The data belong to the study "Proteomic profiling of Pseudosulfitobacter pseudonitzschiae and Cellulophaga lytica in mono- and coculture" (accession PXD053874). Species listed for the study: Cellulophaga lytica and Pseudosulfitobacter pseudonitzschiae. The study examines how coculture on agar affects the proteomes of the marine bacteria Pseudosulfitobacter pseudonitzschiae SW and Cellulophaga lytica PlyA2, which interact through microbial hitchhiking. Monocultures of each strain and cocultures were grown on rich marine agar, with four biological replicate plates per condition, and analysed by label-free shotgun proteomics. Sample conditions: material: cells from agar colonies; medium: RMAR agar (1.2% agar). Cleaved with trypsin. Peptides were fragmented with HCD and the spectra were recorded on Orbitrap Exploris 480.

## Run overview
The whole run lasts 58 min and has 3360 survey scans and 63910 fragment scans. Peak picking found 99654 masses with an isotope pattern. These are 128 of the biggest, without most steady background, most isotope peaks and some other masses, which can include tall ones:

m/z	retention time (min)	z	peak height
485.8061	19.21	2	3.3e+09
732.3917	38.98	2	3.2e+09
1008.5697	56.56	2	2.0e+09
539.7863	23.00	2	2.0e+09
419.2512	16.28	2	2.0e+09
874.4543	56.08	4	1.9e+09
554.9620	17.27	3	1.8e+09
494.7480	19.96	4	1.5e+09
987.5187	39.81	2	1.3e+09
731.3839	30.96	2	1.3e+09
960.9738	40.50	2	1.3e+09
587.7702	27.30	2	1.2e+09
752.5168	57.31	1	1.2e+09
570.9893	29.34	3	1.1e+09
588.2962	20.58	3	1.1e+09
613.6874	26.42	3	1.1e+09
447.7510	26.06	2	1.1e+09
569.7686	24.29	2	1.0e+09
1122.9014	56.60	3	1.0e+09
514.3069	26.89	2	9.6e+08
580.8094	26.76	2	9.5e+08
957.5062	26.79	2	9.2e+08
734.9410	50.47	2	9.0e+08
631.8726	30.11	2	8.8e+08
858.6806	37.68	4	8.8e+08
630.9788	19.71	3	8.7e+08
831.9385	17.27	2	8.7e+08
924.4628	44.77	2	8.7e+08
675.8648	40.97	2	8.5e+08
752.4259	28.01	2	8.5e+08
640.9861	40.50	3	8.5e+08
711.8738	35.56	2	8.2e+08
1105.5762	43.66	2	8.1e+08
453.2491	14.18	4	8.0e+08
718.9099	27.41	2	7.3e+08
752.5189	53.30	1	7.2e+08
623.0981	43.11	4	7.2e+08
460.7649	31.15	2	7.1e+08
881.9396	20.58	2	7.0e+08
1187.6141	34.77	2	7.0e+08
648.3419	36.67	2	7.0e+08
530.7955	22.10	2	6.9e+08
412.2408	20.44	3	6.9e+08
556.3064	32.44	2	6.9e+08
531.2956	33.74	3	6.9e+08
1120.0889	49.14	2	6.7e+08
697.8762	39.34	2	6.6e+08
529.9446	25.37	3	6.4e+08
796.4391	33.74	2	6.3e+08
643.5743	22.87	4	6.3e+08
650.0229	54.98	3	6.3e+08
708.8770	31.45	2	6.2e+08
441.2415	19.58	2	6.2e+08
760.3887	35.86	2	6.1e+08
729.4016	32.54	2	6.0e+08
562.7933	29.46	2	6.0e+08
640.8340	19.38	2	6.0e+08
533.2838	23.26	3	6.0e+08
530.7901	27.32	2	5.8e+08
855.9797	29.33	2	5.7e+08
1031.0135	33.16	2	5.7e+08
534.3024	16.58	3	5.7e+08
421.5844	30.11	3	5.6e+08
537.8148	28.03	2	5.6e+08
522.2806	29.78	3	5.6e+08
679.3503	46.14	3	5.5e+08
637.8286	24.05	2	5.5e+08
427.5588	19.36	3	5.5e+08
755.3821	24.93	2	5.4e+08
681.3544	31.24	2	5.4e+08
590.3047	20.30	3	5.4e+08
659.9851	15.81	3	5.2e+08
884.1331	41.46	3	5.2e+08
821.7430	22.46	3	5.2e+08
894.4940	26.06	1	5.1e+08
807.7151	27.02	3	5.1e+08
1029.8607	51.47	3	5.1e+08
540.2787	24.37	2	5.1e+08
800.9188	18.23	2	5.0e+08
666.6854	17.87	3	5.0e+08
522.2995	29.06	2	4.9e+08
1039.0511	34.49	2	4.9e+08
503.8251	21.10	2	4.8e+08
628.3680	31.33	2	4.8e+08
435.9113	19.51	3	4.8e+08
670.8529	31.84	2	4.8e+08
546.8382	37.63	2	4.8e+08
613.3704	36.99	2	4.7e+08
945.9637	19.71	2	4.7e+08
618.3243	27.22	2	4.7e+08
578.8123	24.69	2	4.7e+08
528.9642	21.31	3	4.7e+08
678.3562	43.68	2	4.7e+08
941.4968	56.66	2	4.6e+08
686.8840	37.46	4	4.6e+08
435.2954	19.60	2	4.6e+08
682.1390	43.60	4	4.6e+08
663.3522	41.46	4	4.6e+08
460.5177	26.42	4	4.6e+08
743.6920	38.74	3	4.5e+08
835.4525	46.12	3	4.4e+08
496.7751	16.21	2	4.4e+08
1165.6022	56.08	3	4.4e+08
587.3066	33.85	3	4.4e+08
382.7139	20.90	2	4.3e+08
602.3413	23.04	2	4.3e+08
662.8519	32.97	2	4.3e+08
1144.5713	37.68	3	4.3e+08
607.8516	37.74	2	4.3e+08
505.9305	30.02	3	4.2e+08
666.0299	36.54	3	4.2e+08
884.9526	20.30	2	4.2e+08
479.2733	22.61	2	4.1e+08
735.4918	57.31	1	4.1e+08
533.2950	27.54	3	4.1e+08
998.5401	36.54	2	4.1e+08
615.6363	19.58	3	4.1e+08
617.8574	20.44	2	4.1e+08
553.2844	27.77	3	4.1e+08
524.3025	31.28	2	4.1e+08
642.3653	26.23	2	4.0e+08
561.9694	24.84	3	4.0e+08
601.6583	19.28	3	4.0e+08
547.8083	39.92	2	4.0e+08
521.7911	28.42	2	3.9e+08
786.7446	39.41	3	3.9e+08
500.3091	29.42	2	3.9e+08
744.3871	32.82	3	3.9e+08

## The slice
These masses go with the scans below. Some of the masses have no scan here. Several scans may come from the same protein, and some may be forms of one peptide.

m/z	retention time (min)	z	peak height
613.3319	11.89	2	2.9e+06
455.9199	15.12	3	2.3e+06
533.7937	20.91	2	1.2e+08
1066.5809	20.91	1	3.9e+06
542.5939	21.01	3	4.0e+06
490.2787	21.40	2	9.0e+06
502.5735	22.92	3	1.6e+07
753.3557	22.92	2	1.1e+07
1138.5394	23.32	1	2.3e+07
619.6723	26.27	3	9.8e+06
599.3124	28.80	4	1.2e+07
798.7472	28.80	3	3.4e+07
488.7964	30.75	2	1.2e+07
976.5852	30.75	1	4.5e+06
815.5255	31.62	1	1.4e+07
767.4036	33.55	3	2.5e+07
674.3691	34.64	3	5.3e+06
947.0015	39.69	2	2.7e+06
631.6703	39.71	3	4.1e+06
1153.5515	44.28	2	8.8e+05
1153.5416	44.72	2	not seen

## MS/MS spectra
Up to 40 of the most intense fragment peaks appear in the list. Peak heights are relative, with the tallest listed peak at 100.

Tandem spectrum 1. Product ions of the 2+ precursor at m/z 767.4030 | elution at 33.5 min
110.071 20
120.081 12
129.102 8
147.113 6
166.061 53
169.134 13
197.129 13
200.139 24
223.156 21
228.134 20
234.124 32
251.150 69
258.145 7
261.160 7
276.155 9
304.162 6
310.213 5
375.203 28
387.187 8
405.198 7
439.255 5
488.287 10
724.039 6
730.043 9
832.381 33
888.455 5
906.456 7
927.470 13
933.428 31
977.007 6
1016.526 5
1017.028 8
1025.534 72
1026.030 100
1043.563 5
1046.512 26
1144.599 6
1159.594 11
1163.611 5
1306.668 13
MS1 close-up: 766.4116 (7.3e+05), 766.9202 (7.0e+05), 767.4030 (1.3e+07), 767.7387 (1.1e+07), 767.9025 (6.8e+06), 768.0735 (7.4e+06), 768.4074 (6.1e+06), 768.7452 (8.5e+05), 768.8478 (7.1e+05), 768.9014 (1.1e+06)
Assigned peaks: 304.162 [y(2) +ER], 832.381 [y(7)], 933.428 [y(8) +T], 1046.512 [y(9) +I], 1159.594 [y(10) +L], 1306.668 [y(11) +F], 228.134 [b(2) +NI], 375.203 [b(3) +F], 488.287 [b(4) +L], 200.139 [a(2)], 120.081 [Imm-F]
Putative peptide: NIFLITPQTSDER
How sure: 99%
Source protein: Tryptophan synthase alpha chain (trpA, F0RA56)

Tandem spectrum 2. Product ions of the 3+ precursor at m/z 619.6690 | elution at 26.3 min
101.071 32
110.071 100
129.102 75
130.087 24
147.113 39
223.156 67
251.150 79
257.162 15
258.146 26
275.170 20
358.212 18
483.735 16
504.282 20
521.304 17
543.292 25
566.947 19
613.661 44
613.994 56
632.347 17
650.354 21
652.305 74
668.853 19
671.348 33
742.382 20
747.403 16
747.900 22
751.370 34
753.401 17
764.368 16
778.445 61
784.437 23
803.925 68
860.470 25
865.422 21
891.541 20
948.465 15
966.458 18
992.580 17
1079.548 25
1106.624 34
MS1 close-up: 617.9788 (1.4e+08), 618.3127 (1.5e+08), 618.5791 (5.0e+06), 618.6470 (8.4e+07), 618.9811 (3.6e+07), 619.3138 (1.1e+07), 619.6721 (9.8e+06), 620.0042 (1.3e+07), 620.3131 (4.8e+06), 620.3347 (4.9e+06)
Assigned peaks: 147.113 [y(1) +K], 275.170 [y(2) +Q], 521.304 [y(4) +FV], 650.354 [y(5) +E], 778.445 [y(6) +K], 891.541 [y(7) +I], 992.580 [y(8) +T], 1106.624 [y(9) +N], 753.401 [y(13)++], 803.925 [y(14)++ +T], 860.470 [y(15)++ +L], 251.150 [b(2) +HL], 652.305 [b(6)], 751.370 [b(7) +V], 865.422 [b(8) +N], 966.458 [b(9) +T], 483.735 [b(9)++], 1079.548 [b(10) +I], 668.853 [b(12)++ +KE], 742.382 [b(13)++ +F], 129.102 [y(1)-H2O], 130.087 [y(1)-NH3], 257.162 [y(2)-H2O], 258.146 [y(2)-NH3], 504.282 [y(4)-NH3], 632.347 [y(5)-H2O], 948.465 [b(9)-H2O], 223.156 [a(2)], 613.661 [prec-H2O+++], 613.994 [prec-NH3+++], 101.071 [Imm-Q], 110.071 [Imm-H]
Putative peptide: HLTENGVNTIKEFVQK
How sure: 99%
Source protein: Tryptophan synthase alpha chain (trpA, F0RA56)

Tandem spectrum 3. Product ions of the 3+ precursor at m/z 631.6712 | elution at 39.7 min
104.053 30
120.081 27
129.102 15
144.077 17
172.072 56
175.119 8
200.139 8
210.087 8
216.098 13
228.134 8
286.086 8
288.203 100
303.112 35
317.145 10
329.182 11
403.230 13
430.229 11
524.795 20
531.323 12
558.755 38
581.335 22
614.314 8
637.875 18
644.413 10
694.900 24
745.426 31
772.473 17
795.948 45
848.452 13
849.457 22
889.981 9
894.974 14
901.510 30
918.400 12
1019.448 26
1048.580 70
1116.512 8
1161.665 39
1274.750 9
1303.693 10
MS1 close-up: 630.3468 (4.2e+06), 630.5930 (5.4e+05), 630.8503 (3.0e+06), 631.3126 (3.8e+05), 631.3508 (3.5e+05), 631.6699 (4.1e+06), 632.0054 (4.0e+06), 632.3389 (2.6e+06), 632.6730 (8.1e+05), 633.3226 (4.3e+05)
Assigned peaks: 175.119 [y(1) +R], 288.203 [y(2) +I], 403.230 [y(3) +D], 531.323 [y(4) +K], 644.413 [y(5) +L], 772.473 [y(6) +Q], 901.510 [y(7) +E], 1048.580 [y(8) +F], 524.795 [y(8)++], 1161.665 [y(9) +L], 581.335 [y(9)++], 1274.750 [y(10) +L], 637.875 [y(10)++], 694.900 [y(11)++ +N], 745.426 [y(12)++ +T], 795.948 [y(13)++ +T], 889.981 [y(15)++ +GM], 172.072 [b(2) +NG], 303.112 [b(3) +M], 286.086 [b(3)-NH3], 144.077 [a(2)], 200.139 [int(NL-CO)], 216.098 [int(TN)], 228.134 [int(NL)], 317.145 [int(TTN)], 329.182 [int(TNL)], 430.229 [int(TTNL)], 104.053 [Imm-M], 120.081 [Imm-F]
Putative peptide: NGMTTNLLFEQLKDIR
How sure: 99%
Source protein: Tryptophan synthase alpha chain (trpA, F0RA56)

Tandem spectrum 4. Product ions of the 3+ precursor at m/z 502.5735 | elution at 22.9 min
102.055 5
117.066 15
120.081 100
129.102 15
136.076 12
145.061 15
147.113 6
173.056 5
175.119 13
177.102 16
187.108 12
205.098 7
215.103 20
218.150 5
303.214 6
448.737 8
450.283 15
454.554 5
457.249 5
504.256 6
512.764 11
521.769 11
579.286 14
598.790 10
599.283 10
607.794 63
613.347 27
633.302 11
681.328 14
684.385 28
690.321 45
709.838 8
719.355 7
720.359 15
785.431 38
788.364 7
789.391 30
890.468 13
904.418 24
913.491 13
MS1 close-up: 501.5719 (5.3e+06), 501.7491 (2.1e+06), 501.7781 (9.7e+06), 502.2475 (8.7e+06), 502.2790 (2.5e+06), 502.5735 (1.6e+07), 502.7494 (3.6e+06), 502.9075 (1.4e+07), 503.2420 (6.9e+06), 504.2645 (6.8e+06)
Assigned peaks: 175.119 [y(1) +R], 303.214 [y(2) +K], 450.283 [y(3) +F], 613.347 [y(4) +Y], 684.385 [y(5) +A], 785.431 [y(6) +T], 913.491 [y(7) +Q], 457.249 [y(7)++], 521.769 [y(8)++ +E], 579.286 [y(9)++ +D], 607.794 [y(10)++ +G], 681.328 [y(11)++ +F], 454.554 [y(11)+++], 709.838 [y(12)++ +G], 145.061 [b(2) +SG], 448.737 [y(7)-NH3++], 512.764 [y(8)-H2O++], 598.790 [y(10)-H2O++], 599.283 [y(10)-NH3++], 117.066 [a(2)], 173.056 [int(GD)], 177.102 [int(GF-CO)], 205.098 [int(GF)], 102.055 [Imm-E], 120.081 [Imm-F], 136.076 [Imm-Y]
Putative peptide: SGFGDEQTAYFKR
How sure: 99%
Source protein: Tryptophan synthase alpha chain (trpA, F0RA56)

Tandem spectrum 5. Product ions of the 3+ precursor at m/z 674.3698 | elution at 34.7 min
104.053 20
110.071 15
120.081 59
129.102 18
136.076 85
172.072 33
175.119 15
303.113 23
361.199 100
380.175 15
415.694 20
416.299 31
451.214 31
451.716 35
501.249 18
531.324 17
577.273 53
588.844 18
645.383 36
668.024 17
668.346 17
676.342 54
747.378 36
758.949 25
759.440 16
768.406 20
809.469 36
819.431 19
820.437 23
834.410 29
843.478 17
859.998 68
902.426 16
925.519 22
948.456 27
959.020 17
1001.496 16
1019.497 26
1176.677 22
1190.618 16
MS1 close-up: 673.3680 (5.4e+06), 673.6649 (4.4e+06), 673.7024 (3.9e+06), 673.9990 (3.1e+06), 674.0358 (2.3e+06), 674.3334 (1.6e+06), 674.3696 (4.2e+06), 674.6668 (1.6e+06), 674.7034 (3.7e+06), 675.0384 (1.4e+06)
Compared with scan 3, this peptide measures about 128.10 Da heavier. Shared peaks include that scan's b(2) and b(3). Shifted by that mass, divided by the ion's charge: scan 3's y(2) to 416.299 (y(3) here), y(3) to 531.324 (y(4) here), y(8) to 1176.677 (y(9) here), y(8)++ to 588.844 (y(9)++ here), y(9)++ to 645.383 (y(10)++ here).
Assigned peaks: 416.299 [y(3) +IRK], 531.324 [y(4) +D], 1176.677 [y(9)], 588.844 [y(9)++], 645.383 [y(10)++ +L], 758.949 [y(12)++ +NL], 809.469 [y(13)++ +T], 859.998 [y(14)++ +T], 925.519 [y(15)++ +M], 172.072 [b(2) +NG], 303.113 [b(3) +M], 129.102 [y(1)-H2O], 104.053 [Imm-M], 120.081 [Imm-F]
Putative peptide: NGMTTNLLFEQLKDIRK
How sure: 99%
Source protein: Tryptophan synthase alpha chain (trpA, F0RA56)
Likely also present: YPDVFHAAVANSAVTDWR, charge 3, m/z 673.66; its peaks: 175.119 [y(1)], 361.199 [y(2)], 577.273 [y(4)], 676.342 [y(5)], 747.378 [y(6)], 834.410 [y(7)], 948.456 [y(8)], 1019.497 [y(9)]

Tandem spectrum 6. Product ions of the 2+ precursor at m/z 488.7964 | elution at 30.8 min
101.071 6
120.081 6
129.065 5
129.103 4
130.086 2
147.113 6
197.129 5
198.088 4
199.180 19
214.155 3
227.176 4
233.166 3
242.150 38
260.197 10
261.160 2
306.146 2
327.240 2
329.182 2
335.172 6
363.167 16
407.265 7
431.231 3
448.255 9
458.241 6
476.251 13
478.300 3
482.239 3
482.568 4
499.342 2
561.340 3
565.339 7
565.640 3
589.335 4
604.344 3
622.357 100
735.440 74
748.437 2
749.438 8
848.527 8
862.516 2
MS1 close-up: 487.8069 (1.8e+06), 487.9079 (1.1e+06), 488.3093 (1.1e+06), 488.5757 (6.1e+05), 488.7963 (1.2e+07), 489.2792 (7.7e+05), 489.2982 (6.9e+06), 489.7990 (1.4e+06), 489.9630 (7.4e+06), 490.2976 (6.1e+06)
Assigned peaks: 147.113 [y(1) +K], 260.197 [y(2) +I], 407.265 [y(3) +F], 478.300 [y(4) +A], 565.339 [y(5) +S], 622.357 [y(6) +G], 735.440 [y(7) +I], 848.527 [y(8) +I], 129.065 [b(2) +GA], 242.150 [b(3) +I], 129.103 [y(1)-H2O], 130.086 [y(1)-NH3], 604.344 [y(6)-H2O], 101.071 [a(2)], 214.155 [a(3)], 199.180 [int(II-CO)], 227.176 [int(II)], 233.166 [int(FI-CO)], 261.160 [int(FI)], 306.146 [int(SAF)], 329.182 [int(IGSA)], 363.167 [int(GSAF)], 120.081 [Imm-F]
Putative peptide: GAIIGSAFIK
How sure: 99%
Source protein: Tryptophan synthase alpha chain (trpA, F0RA56)

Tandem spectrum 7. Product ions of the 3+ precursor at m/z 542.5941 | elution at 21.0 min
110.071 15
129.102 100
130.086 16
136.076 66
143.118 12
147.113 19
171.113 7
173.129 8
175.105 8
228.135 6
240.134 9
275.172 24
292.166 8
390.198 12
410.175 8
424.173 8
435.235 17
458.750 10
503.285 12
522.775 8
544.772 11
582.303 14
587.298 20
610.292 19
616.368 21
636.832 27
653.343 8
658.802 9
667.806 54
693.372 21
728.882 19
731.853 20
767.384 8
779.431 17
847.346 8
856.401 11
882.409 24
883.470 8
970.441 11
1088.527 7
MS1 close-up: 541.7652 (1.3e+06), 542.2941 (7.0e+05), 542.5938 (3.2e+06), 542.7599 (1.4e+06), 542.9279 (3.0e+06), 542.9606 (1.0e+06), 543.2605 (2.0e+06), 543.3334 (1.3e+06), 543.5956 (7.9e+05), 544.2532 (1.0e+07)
Assigned peaks: none made
Putative peptide: none found

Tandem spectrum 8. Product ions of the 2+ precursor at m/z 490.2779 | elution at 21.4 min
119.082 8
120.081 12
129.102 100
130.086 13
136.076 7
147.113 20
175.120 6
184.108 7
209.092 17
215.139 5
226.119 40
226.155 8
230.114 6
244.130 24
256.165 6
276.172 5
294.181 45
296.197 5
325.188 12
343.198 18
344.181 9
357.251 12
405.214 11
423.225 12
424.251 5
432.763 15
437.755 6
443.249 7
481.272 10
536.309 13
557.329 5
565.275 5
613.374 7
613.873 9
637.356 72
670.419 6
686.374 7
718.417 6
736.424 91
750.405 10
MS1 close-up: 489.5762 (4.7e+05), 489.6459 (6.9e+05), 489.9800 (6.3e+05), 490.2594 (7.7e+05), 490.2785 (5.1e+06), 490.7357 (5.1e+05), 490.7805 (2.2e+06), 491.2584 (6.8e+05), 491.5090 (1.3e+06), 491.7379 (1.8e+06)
Assigned peaks: 147.113 [y(1) +K], 294.181 [y(2) +F], 423.225 [y(3) +E], 536.309 [y(4) +L], 637.356 [y(5) +T], 736.424 [y(6) +V], 432.763 [y(7)++ +K], 244.130 [b(2) +DK], 343.198 [b(3) +V], 557.329 [b(5) +TL], 686.374 [b(6) +E], 129.102 [y(1)-H2O], 130.086 [y(1)-NH3], 276.172 [y(2)-H2O], 405.214 [y(3)-H2O], 718.417 [y(6)-H2O], 424.251 [y(7)-NH3++], 226.119 [b(2)-H2O], 325.188 [b(3)-H2O], 481.272 [prec-H2O++], 215.139 [int(TL)], 344.181 [int(TLE)], 443.249 [int(VTLE)], 120.081 [Imm-F]
Putative peptide: DKVTLEFK
How sure: 99%
Source protein: Citrate synthase (Celly_2176, F0RF22)

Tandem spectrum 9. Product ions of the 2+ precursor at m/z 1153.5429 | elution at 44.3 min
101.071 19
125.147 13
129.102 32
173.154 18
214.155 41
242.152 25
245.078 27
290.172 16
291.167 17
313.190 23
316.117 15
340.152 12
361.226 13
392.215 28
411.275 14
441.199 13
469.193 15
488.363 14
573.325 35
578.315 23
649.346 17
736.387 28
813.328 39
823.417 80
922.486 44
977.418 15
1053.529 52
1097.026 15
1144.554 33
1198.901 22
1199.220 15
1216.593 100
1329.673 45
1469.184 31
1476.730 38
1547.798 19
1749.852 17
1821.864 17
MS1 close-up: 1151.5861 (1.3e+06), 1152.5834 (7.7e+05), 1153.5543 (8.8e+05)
Assigned peaks: 291.167 [y(3) +GSK], 392.215 [y(4) +T], 578.315 [y(6) +SV], 649.346 [y(7) +A], 736.387 [y(8) +S], 823.417 [y(9) +S], 922.486 [y(10) +V], 1053.529 [y(11) +M], 1216.593 [y(12) +Y], 1329.673 [y(13) +I], 1476.730 [y(14) +F], 1547.798 [y(15) +A], 1749.852 [y(17) +SD], 242.152 [b(2) +QI], 977.418 [b(9)], 129.102 [y(1)-H2O], 340.152 [b(3)-NH3], 469.193 [b(4)-NH3], 813.328 [b(8)-NH3], 101.071 [a(1)], 214.155 [a(2)], 1144.554 [prec-H2O++], 245.078 [int(DE)], 316.117 [int(DEA)]
Putative peptide: QIDEASDAFIYMVSSASVTGSK
How sure: 90%
Source protein: Tryptophan synthase alpha chain (trpA, F0RA56)

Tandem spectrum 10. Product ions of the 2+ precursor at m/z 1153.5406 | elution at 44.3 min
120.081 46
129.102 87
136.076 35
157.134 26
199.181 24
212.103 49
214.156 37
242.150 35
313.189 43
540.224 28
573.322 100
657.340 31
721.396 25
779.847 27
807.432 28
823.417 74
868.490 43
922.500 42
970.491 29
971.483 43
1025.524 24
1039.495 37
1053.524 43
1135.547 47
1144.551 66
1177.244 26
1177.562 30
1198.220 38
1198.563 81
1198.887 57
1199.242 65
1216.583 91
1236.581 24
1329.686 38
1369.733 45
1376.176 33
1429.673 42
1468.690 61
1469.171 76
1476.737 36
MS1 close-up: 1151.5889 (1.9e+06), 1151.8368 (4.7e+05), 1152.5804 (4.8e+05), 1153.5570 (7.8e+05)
Same precursor as scan 9 and at about the same time. The peaks in common include scan 9's b(2), y(9), y(10), y(11), y(12), y(13) and y(14).
Assigned peaks: 823.417 [y(9)], 922.500 [y(10) +V], 1053.524 [y(11) +M], 1216.583 [y(12) +Y], 1329.686 [y(13) +I], 1476.737 [y(14) +F], 242.150 [b(2) +QI], 129.102 [y(1)-H2O], 1198.563 [y(12)-H2O], 540.224 [b(5)-NH3], 214.156 [a(2)], 1144.551 [prec-H2O++], 120.081 [Imm-F], 136.076 [Imm-Y]
Putative peptide: QIDEASDAFIYMVSSASVTGSK
How sure: 90%
Source protein: Tryptophan synthase alpha chain (trpA, F0RA56)

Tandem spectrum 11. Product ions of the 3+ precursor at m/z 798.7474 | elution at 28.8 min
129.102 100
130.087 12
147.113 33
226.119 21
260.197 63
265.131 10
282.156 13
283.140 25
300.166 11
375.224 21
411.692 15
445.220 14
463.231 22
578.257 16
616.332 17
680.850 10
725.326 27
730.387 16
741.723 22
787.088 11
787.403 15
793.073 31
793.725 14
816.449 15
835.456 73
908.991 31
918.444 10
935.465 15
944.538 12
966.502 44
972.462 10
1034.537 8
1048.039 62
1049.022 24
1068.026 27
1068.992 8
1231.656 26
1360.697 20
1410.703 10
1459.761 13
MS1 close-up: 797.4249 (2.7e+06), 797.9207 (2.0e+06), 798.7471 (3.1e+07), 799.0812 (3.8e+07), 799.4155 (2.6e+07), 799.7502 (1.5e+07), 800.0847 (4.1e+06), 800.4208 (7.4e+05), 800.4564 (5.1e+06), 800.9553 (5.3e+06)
Assigned peaks: 147.113 [y(1) +K], 260.197 [y(2) +I], 375.224 [y(3) +D], 816.449 [y(7)], 944.538 [y(8) +K], 1231.656 [y(11) +GTE], 616.332 [y(11)++], 1360.697 [y(12) +E], 680.850 [y(12)++], 1459.761 [y(13) +V], 730.387 [y(13)++], 835.456 [y(15)++ +PI], 908.991 [y(16)++ +F], 966.502 [y(17)++ +D], 1048.039 [y(18)++ +Y], 741.723 [y(19)+++ +K], 300.166 [b(3) +GNK], 463.231 [b(4) +Y], 578.257 [b(5) +D], 725.326 [b(6) +F], 411.692 [b(7)++ +P], 935.465 [b(8) +I], 1034.537 [b(9) +V], 918.444 [b(16)++], 1068.026 [b(19)++ +AID], 129.102 [y(1)-H2O], 130.087 [y(1)-NH3], 282.156 [b(3)-H2O], 283.140 [b(3)-NH3], 445.220 [b(4)-H2O], 793.073 [prec-NH3+++]
Putative peptide: GNKYDFPIVEGTEKEQAIDIK
How sure: 99%
Source protein: Citrate synthase (Celly_2176, F0RF22)

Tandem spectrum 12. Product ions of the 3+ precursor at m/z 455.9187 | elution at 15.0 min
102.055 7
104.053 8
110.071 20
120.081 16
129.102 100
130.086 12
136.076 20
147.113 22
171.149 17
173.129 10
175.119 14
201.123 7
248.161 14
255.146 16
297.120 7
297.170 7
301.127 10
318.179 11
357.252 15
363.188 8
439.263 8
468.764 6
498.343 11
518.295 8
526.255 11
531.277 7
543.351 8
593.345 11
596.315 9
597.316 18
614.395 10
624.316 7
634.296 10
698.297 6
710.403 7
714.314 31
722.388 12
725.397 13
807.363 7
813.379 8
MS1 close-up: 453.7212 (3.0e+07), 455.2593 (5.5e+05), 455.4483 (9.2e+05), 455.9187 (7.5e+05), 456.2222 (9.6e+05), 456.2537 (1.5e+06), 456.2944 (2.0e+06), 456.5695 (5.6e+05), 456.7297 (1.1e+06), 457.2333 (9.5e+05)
Assigned peaks: 147.113 [y(1) +K], 318.179 [y(3) +GN], 593.345 [y(5) +FK], 297.170 [y(5)++], 722.388 [y(6) +E], 468.764 [y(8)++ +TL], 518.295 [y(9)++ +V], 531.277 [b(5)], 129.102 [y(1)-H2O], 130.086 [y(1)-NH3], 102.055 [Imm-E], 120.081 [Imm-F]
Putative peptide: SDKVTLEFKGNK
How sure: 99%
Source protein: Citrate synthase (Celly_2176, F0RF22)

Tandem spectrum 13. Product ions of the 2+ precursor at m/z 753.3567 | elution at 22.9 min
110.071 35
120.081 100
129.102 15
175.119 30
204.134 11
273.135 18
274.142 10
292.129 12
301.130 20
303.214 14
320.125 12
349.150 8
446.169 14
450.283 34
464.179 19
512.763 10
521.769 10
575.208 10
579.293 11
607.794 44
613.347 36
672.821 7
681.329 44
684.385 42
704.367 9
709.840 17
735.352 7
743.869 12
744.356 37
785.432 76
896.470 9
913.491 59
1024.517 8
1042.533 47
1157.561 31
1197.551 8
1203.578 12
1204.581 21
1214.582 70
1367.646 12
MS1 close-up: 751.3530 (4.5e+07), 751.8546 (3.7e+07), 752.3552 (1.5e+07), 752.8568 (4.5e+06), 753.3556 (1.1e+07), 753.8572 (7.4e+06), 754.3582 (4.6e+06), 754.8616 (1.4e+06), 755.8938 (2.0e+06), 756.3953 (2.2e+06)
The same neutral mass as scan 4, in a different charge state and at about the same time. Recurring here: that scan's y(4), y(5), y(6), y(7), y(8)++, y(10)++, y(11)++ and y(12)++.
Assigned peaks: 175.119 [y(1) +R], 303.214 [y(2) +K], 450.283 [y(3) +F], 613.347 [y(4) +Y], 684.385 [y(5) +A], 785.432 [y(6) +T], 913.491 [y(7) +Q], 1042.533 [y(8) +E], 521.769 [y(8)++], 1157.561 [y(9) +D], 1214.582 [y(10) +G], 607.794 [y(10)++], 681.329 [y(11)++ +F], 709.840 [y(12)++ +G], 292.129 [b(3) +SGF], 349.150 [b(4) +G], 464.179 [b(5) +D], 896.470 [y(7)-NH3], 1024.517 [y(8)-H2O], 512.763 [y(8)-H2O++], 1197.551 [y(10)-NH3], 672.821 [y(11)-NH3++], 446.169 [b(5)-H2O], 575.208 [b(6)-H2O], 744.356 [prec-H2O++], 320.125 [int(FGD)], 120.081 [Imm-F]
Putative peptide: SGFGDEQTAYFKR
How sure: 99%
Source protein: Tryptophan synthase alpha chain (trpA, F0RA56)

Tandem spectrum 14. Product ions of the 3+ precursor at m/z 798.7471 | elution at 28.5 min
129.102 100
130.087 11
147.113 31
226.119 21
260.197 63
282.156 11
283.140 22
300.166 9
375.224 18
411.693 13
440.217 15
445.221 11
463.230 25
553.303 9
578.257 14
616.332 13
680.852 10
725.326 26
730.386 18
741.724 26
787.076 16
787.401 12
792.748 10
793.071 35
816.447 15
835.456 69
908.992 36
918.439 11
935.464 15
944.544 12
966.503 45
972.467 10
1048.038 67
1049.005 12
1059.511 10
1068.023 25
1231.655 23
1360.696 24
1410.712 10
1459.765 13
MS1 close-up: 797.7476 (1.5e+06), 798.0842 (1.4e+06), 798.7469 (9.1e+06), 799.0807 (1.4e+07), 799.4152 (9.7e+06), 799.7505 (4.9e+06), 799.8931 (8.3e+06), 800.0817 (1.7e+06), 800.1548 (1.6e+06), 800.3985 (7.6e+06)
Same precursor as scan 11 and at about the same time. The peaks in common include scan 11's y(12)++, y(13), y(13)++, y(15)++, y(16)++, y(17)++, y(18)++ and y(19)+++.
Assigned peaks: 147.113 [y(1) +K], 260.197 [y(2) +I], 375.224 [y(3) +D], 816.447 [y(7)], 944.544 [y(8) +K], 1231.655 [y(11) +GTE], 616.332 [y(11)++], 1360.696 [y(12) +E], 680.852 [y(12)++], 1459.765 [y(13) +V], 730.386 [y(13)++], 835.456 [y(15)++ +PI], 908.992 [y(16)++ +F], 966.503 [y(17)++ +D], 1048.038 [y(18)++ +Y], 741.724 [y(19)+++ +K], 300.166 [b(3) +GNK], 463.230 [b(4) +Y], 578.257 [b(5) +D], 725.326 [b(6) +F], 411.693 [b(7)++ +P], 935.464 [b(8) +I], 918.439 [b(16)++], 1068.023 [b(19)++ +AID], 129.102 [y(1)-H2O], 130.087 [y(1)-NH3], 282.156 [b(3)-H2O], 283.140 [b(3)-NH3], 445.221 [b(4)-H2O], 1059.511 [b(19)-NH3++], 792.748 [prec-H2O+++], 793.071 [prec-NH3+++]
Putative peptide: GNKYDFPIVEGTEKEQAIDIK
How sure: 99%
Source protein: Citrate synthase (Celly_2176, F0RF22)

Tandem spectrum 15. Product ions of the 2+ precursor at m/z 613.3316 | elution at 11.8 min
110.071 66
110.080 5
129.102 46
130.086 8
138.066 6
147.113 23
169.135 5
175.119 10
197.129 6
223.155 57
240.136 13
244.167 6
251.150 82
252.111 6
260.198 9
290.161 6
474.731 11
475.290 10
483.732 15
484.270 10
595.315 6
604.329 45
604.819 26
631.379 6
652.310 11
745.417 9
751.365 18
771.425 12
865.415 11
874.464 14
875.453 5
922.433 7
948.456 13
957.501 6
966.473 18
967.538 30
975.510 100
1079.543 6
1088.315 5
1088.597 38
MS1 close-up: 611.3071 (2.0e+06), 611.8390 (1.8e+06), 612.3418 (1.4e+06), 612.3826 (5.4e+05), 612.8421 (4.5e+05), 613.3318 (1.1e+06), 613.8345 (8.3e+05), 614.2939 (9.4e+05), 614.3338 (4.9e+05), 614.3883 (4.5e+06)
Compared with scan 2, the neutral mass is about 631.34 Da lighter. Recurring here: that scan's b(2), b(6), b(7), b(8), b(9), b(9)++, b(10) and y(1). Moved by the same mass: scan 2's y(7) to 260.198 (y(2) here), y(9) to 475.290 (y(4) here).
Assigned peaks: 147.113 [y(1) +K], 260.198 [y(2) +I], 475.290 [y(4) +NT], 631.379 [y(6) +GV], 745.417 [y(7) +N], 874.464 [y(8) +E], 975.510 [y(9) +T], 1088.597 [y(10) +L], 251.150 [b(2) +HL], 652.310 [b(6)], 751.365 [b(7) +V], 865.415 [b(8) +N], 966.473 [b(9) +T], 483.732 [b(9)++], 1079.543 [b(10) +I], 129.102 [y(1)-H2O], 130.086 [y(1)-NH3], 957.501 [y(9)-H2O], 948.456 [b(9)-H2O], 474.731 [b(9)-H2O++], 223.155 [a(2)], 604.329 [prec-H2O++], 604.819 [prec-NH3++], 110.071 [Imm-H]
Putative peptide: HLTENGVNTIK
How sure: 99%
Source protein: Tryptophan synthase alpha chain (trpA, F0RA56)

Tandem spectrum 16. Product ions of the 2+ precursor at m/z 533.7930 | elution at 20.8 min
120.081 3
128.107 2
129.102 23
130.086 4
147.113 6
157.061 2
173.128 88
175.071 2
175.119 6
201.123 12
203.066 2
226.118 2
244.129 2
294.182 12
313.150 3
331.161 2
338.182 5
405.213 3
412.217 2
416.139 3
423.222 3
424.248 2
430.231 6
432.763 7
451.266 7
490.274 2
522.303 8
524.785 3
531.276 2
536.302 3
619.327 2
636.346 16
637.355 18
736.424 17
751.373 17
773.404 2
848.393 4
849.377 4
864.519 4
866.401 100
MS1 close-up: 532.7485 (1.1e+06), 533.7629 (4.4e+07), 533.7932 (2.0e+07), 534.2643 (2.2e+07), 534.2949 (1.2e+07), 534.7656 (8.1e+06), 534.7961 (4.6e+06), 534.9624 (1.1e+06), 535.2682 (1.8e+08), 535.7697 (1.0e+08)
Against scan 8, this peptide measures about 87.03 Da heavier. Shared peaks include that scan's y(1), y(2), y(3), y(4), y(5), y(6) and y(7)++. Shifted by that mass: scan 8's b(2) to 331.161 (b(3) here), b(3) to 430.231 (b(4) here), b(6) to 773.404 (b(7) here).
Assigned peaks: 147.113 [y(1) +K], 294.182 [y(2) +F], 423.222 [y(3) +E], 536.302 [y(4) +L], 637.355 [y(5) +T], 736.424 [y(6) +V], 864.519 [y(7) +K], 432.763 [y(7)++], 490.274 [y(8)++ +D], 203.066 [b(2) +SD], 331.161 [b(3) +K], 430.231 [b(4) +V], 531.276 [b(5) +T], 773.404 [b(7) +LE], 129.102 [y(1)-H2O], 130.086 [y(1)-NH3], 405.213 [y(3)-H2O], 424.248 [y(7)-NH3++], 313.150 [b(3)-H2O], 412.217 [b(4)-H2O], 175.071 [a(2)], 524.785 [prec-H2O++], 120.081 [Imm-F]
Putative peptide: SDKVTLEFK
How sure: 99%
Source protein: Citrate synthase (Celly_2176, F0RF22)

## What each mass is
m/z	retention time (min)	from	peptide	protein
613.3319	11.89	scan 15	HLTENGVNTIK	trpA
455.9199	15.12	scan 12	SDKVTLEFKGNK	Citrate synthase (F0RF22)
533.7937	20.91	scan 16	SDKVTLEFK	Citrate synthase (F0RF22)
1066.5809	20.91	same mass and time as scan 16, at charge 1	SDKVTLEFK	Citrate synthase (F0RF22)
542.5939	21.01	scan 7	unlabelled	-
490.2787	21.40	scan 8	DKVTLEFK	Citrate synthase (F0RF22)
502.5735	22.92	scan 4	SGFGDEQTAYFKR	trpA
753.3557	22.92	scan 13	SGFGDEQTAYFKR	trpA
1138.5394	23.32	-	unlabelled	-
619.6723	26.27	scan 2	HLTENGVNTIKEFVQK	trpA
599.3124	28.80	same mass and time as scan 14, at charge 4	GNKYDFPIVEGTEKEQAIDIK	Citrate synthase (F0RF22)
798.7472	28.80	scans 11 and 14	GNKYDFPIVEGTEKEQAIDIK	Citrate synthase (F0RF22)
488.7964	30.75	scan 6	GAIIGSAFIK	trpA
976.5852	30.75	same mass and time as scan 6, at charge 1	GAIIGSAFIK	trpA
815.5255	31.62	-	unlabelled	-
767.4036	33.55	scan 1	NIFLITPQTSDER	trpA
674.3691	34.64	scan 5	NGMTTNLLFEQLKDIRK	trpA
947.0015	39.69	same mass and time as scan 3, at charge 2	NGMTTNLLFEQLKDIR	trpA
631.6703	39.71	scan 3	NGMTTNLLFEQLKDIR	trpA
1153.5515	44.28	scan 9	QIDEASDAFIYMVSSASVTGSK	trpA
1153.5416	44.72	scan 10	QIDEASDAFIYMVSSASVTGSK	trpA

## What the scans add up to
- Scans 1, 2, 3, 4, 5, 6, 9, 10, 13 and 15: 8 peptides of Tryptophan synthase alpha chain (trpA, F0RA56). These scans cover residues 70-86, 146-158, 161-195 and 226-251 of its 253 residues.
- Scans 8, 11, 12, 14 and 16: 4 peptides of Citrate synthase (Celly_2176, F0RF22). These scans cover residues 2-31 of its 427 residues.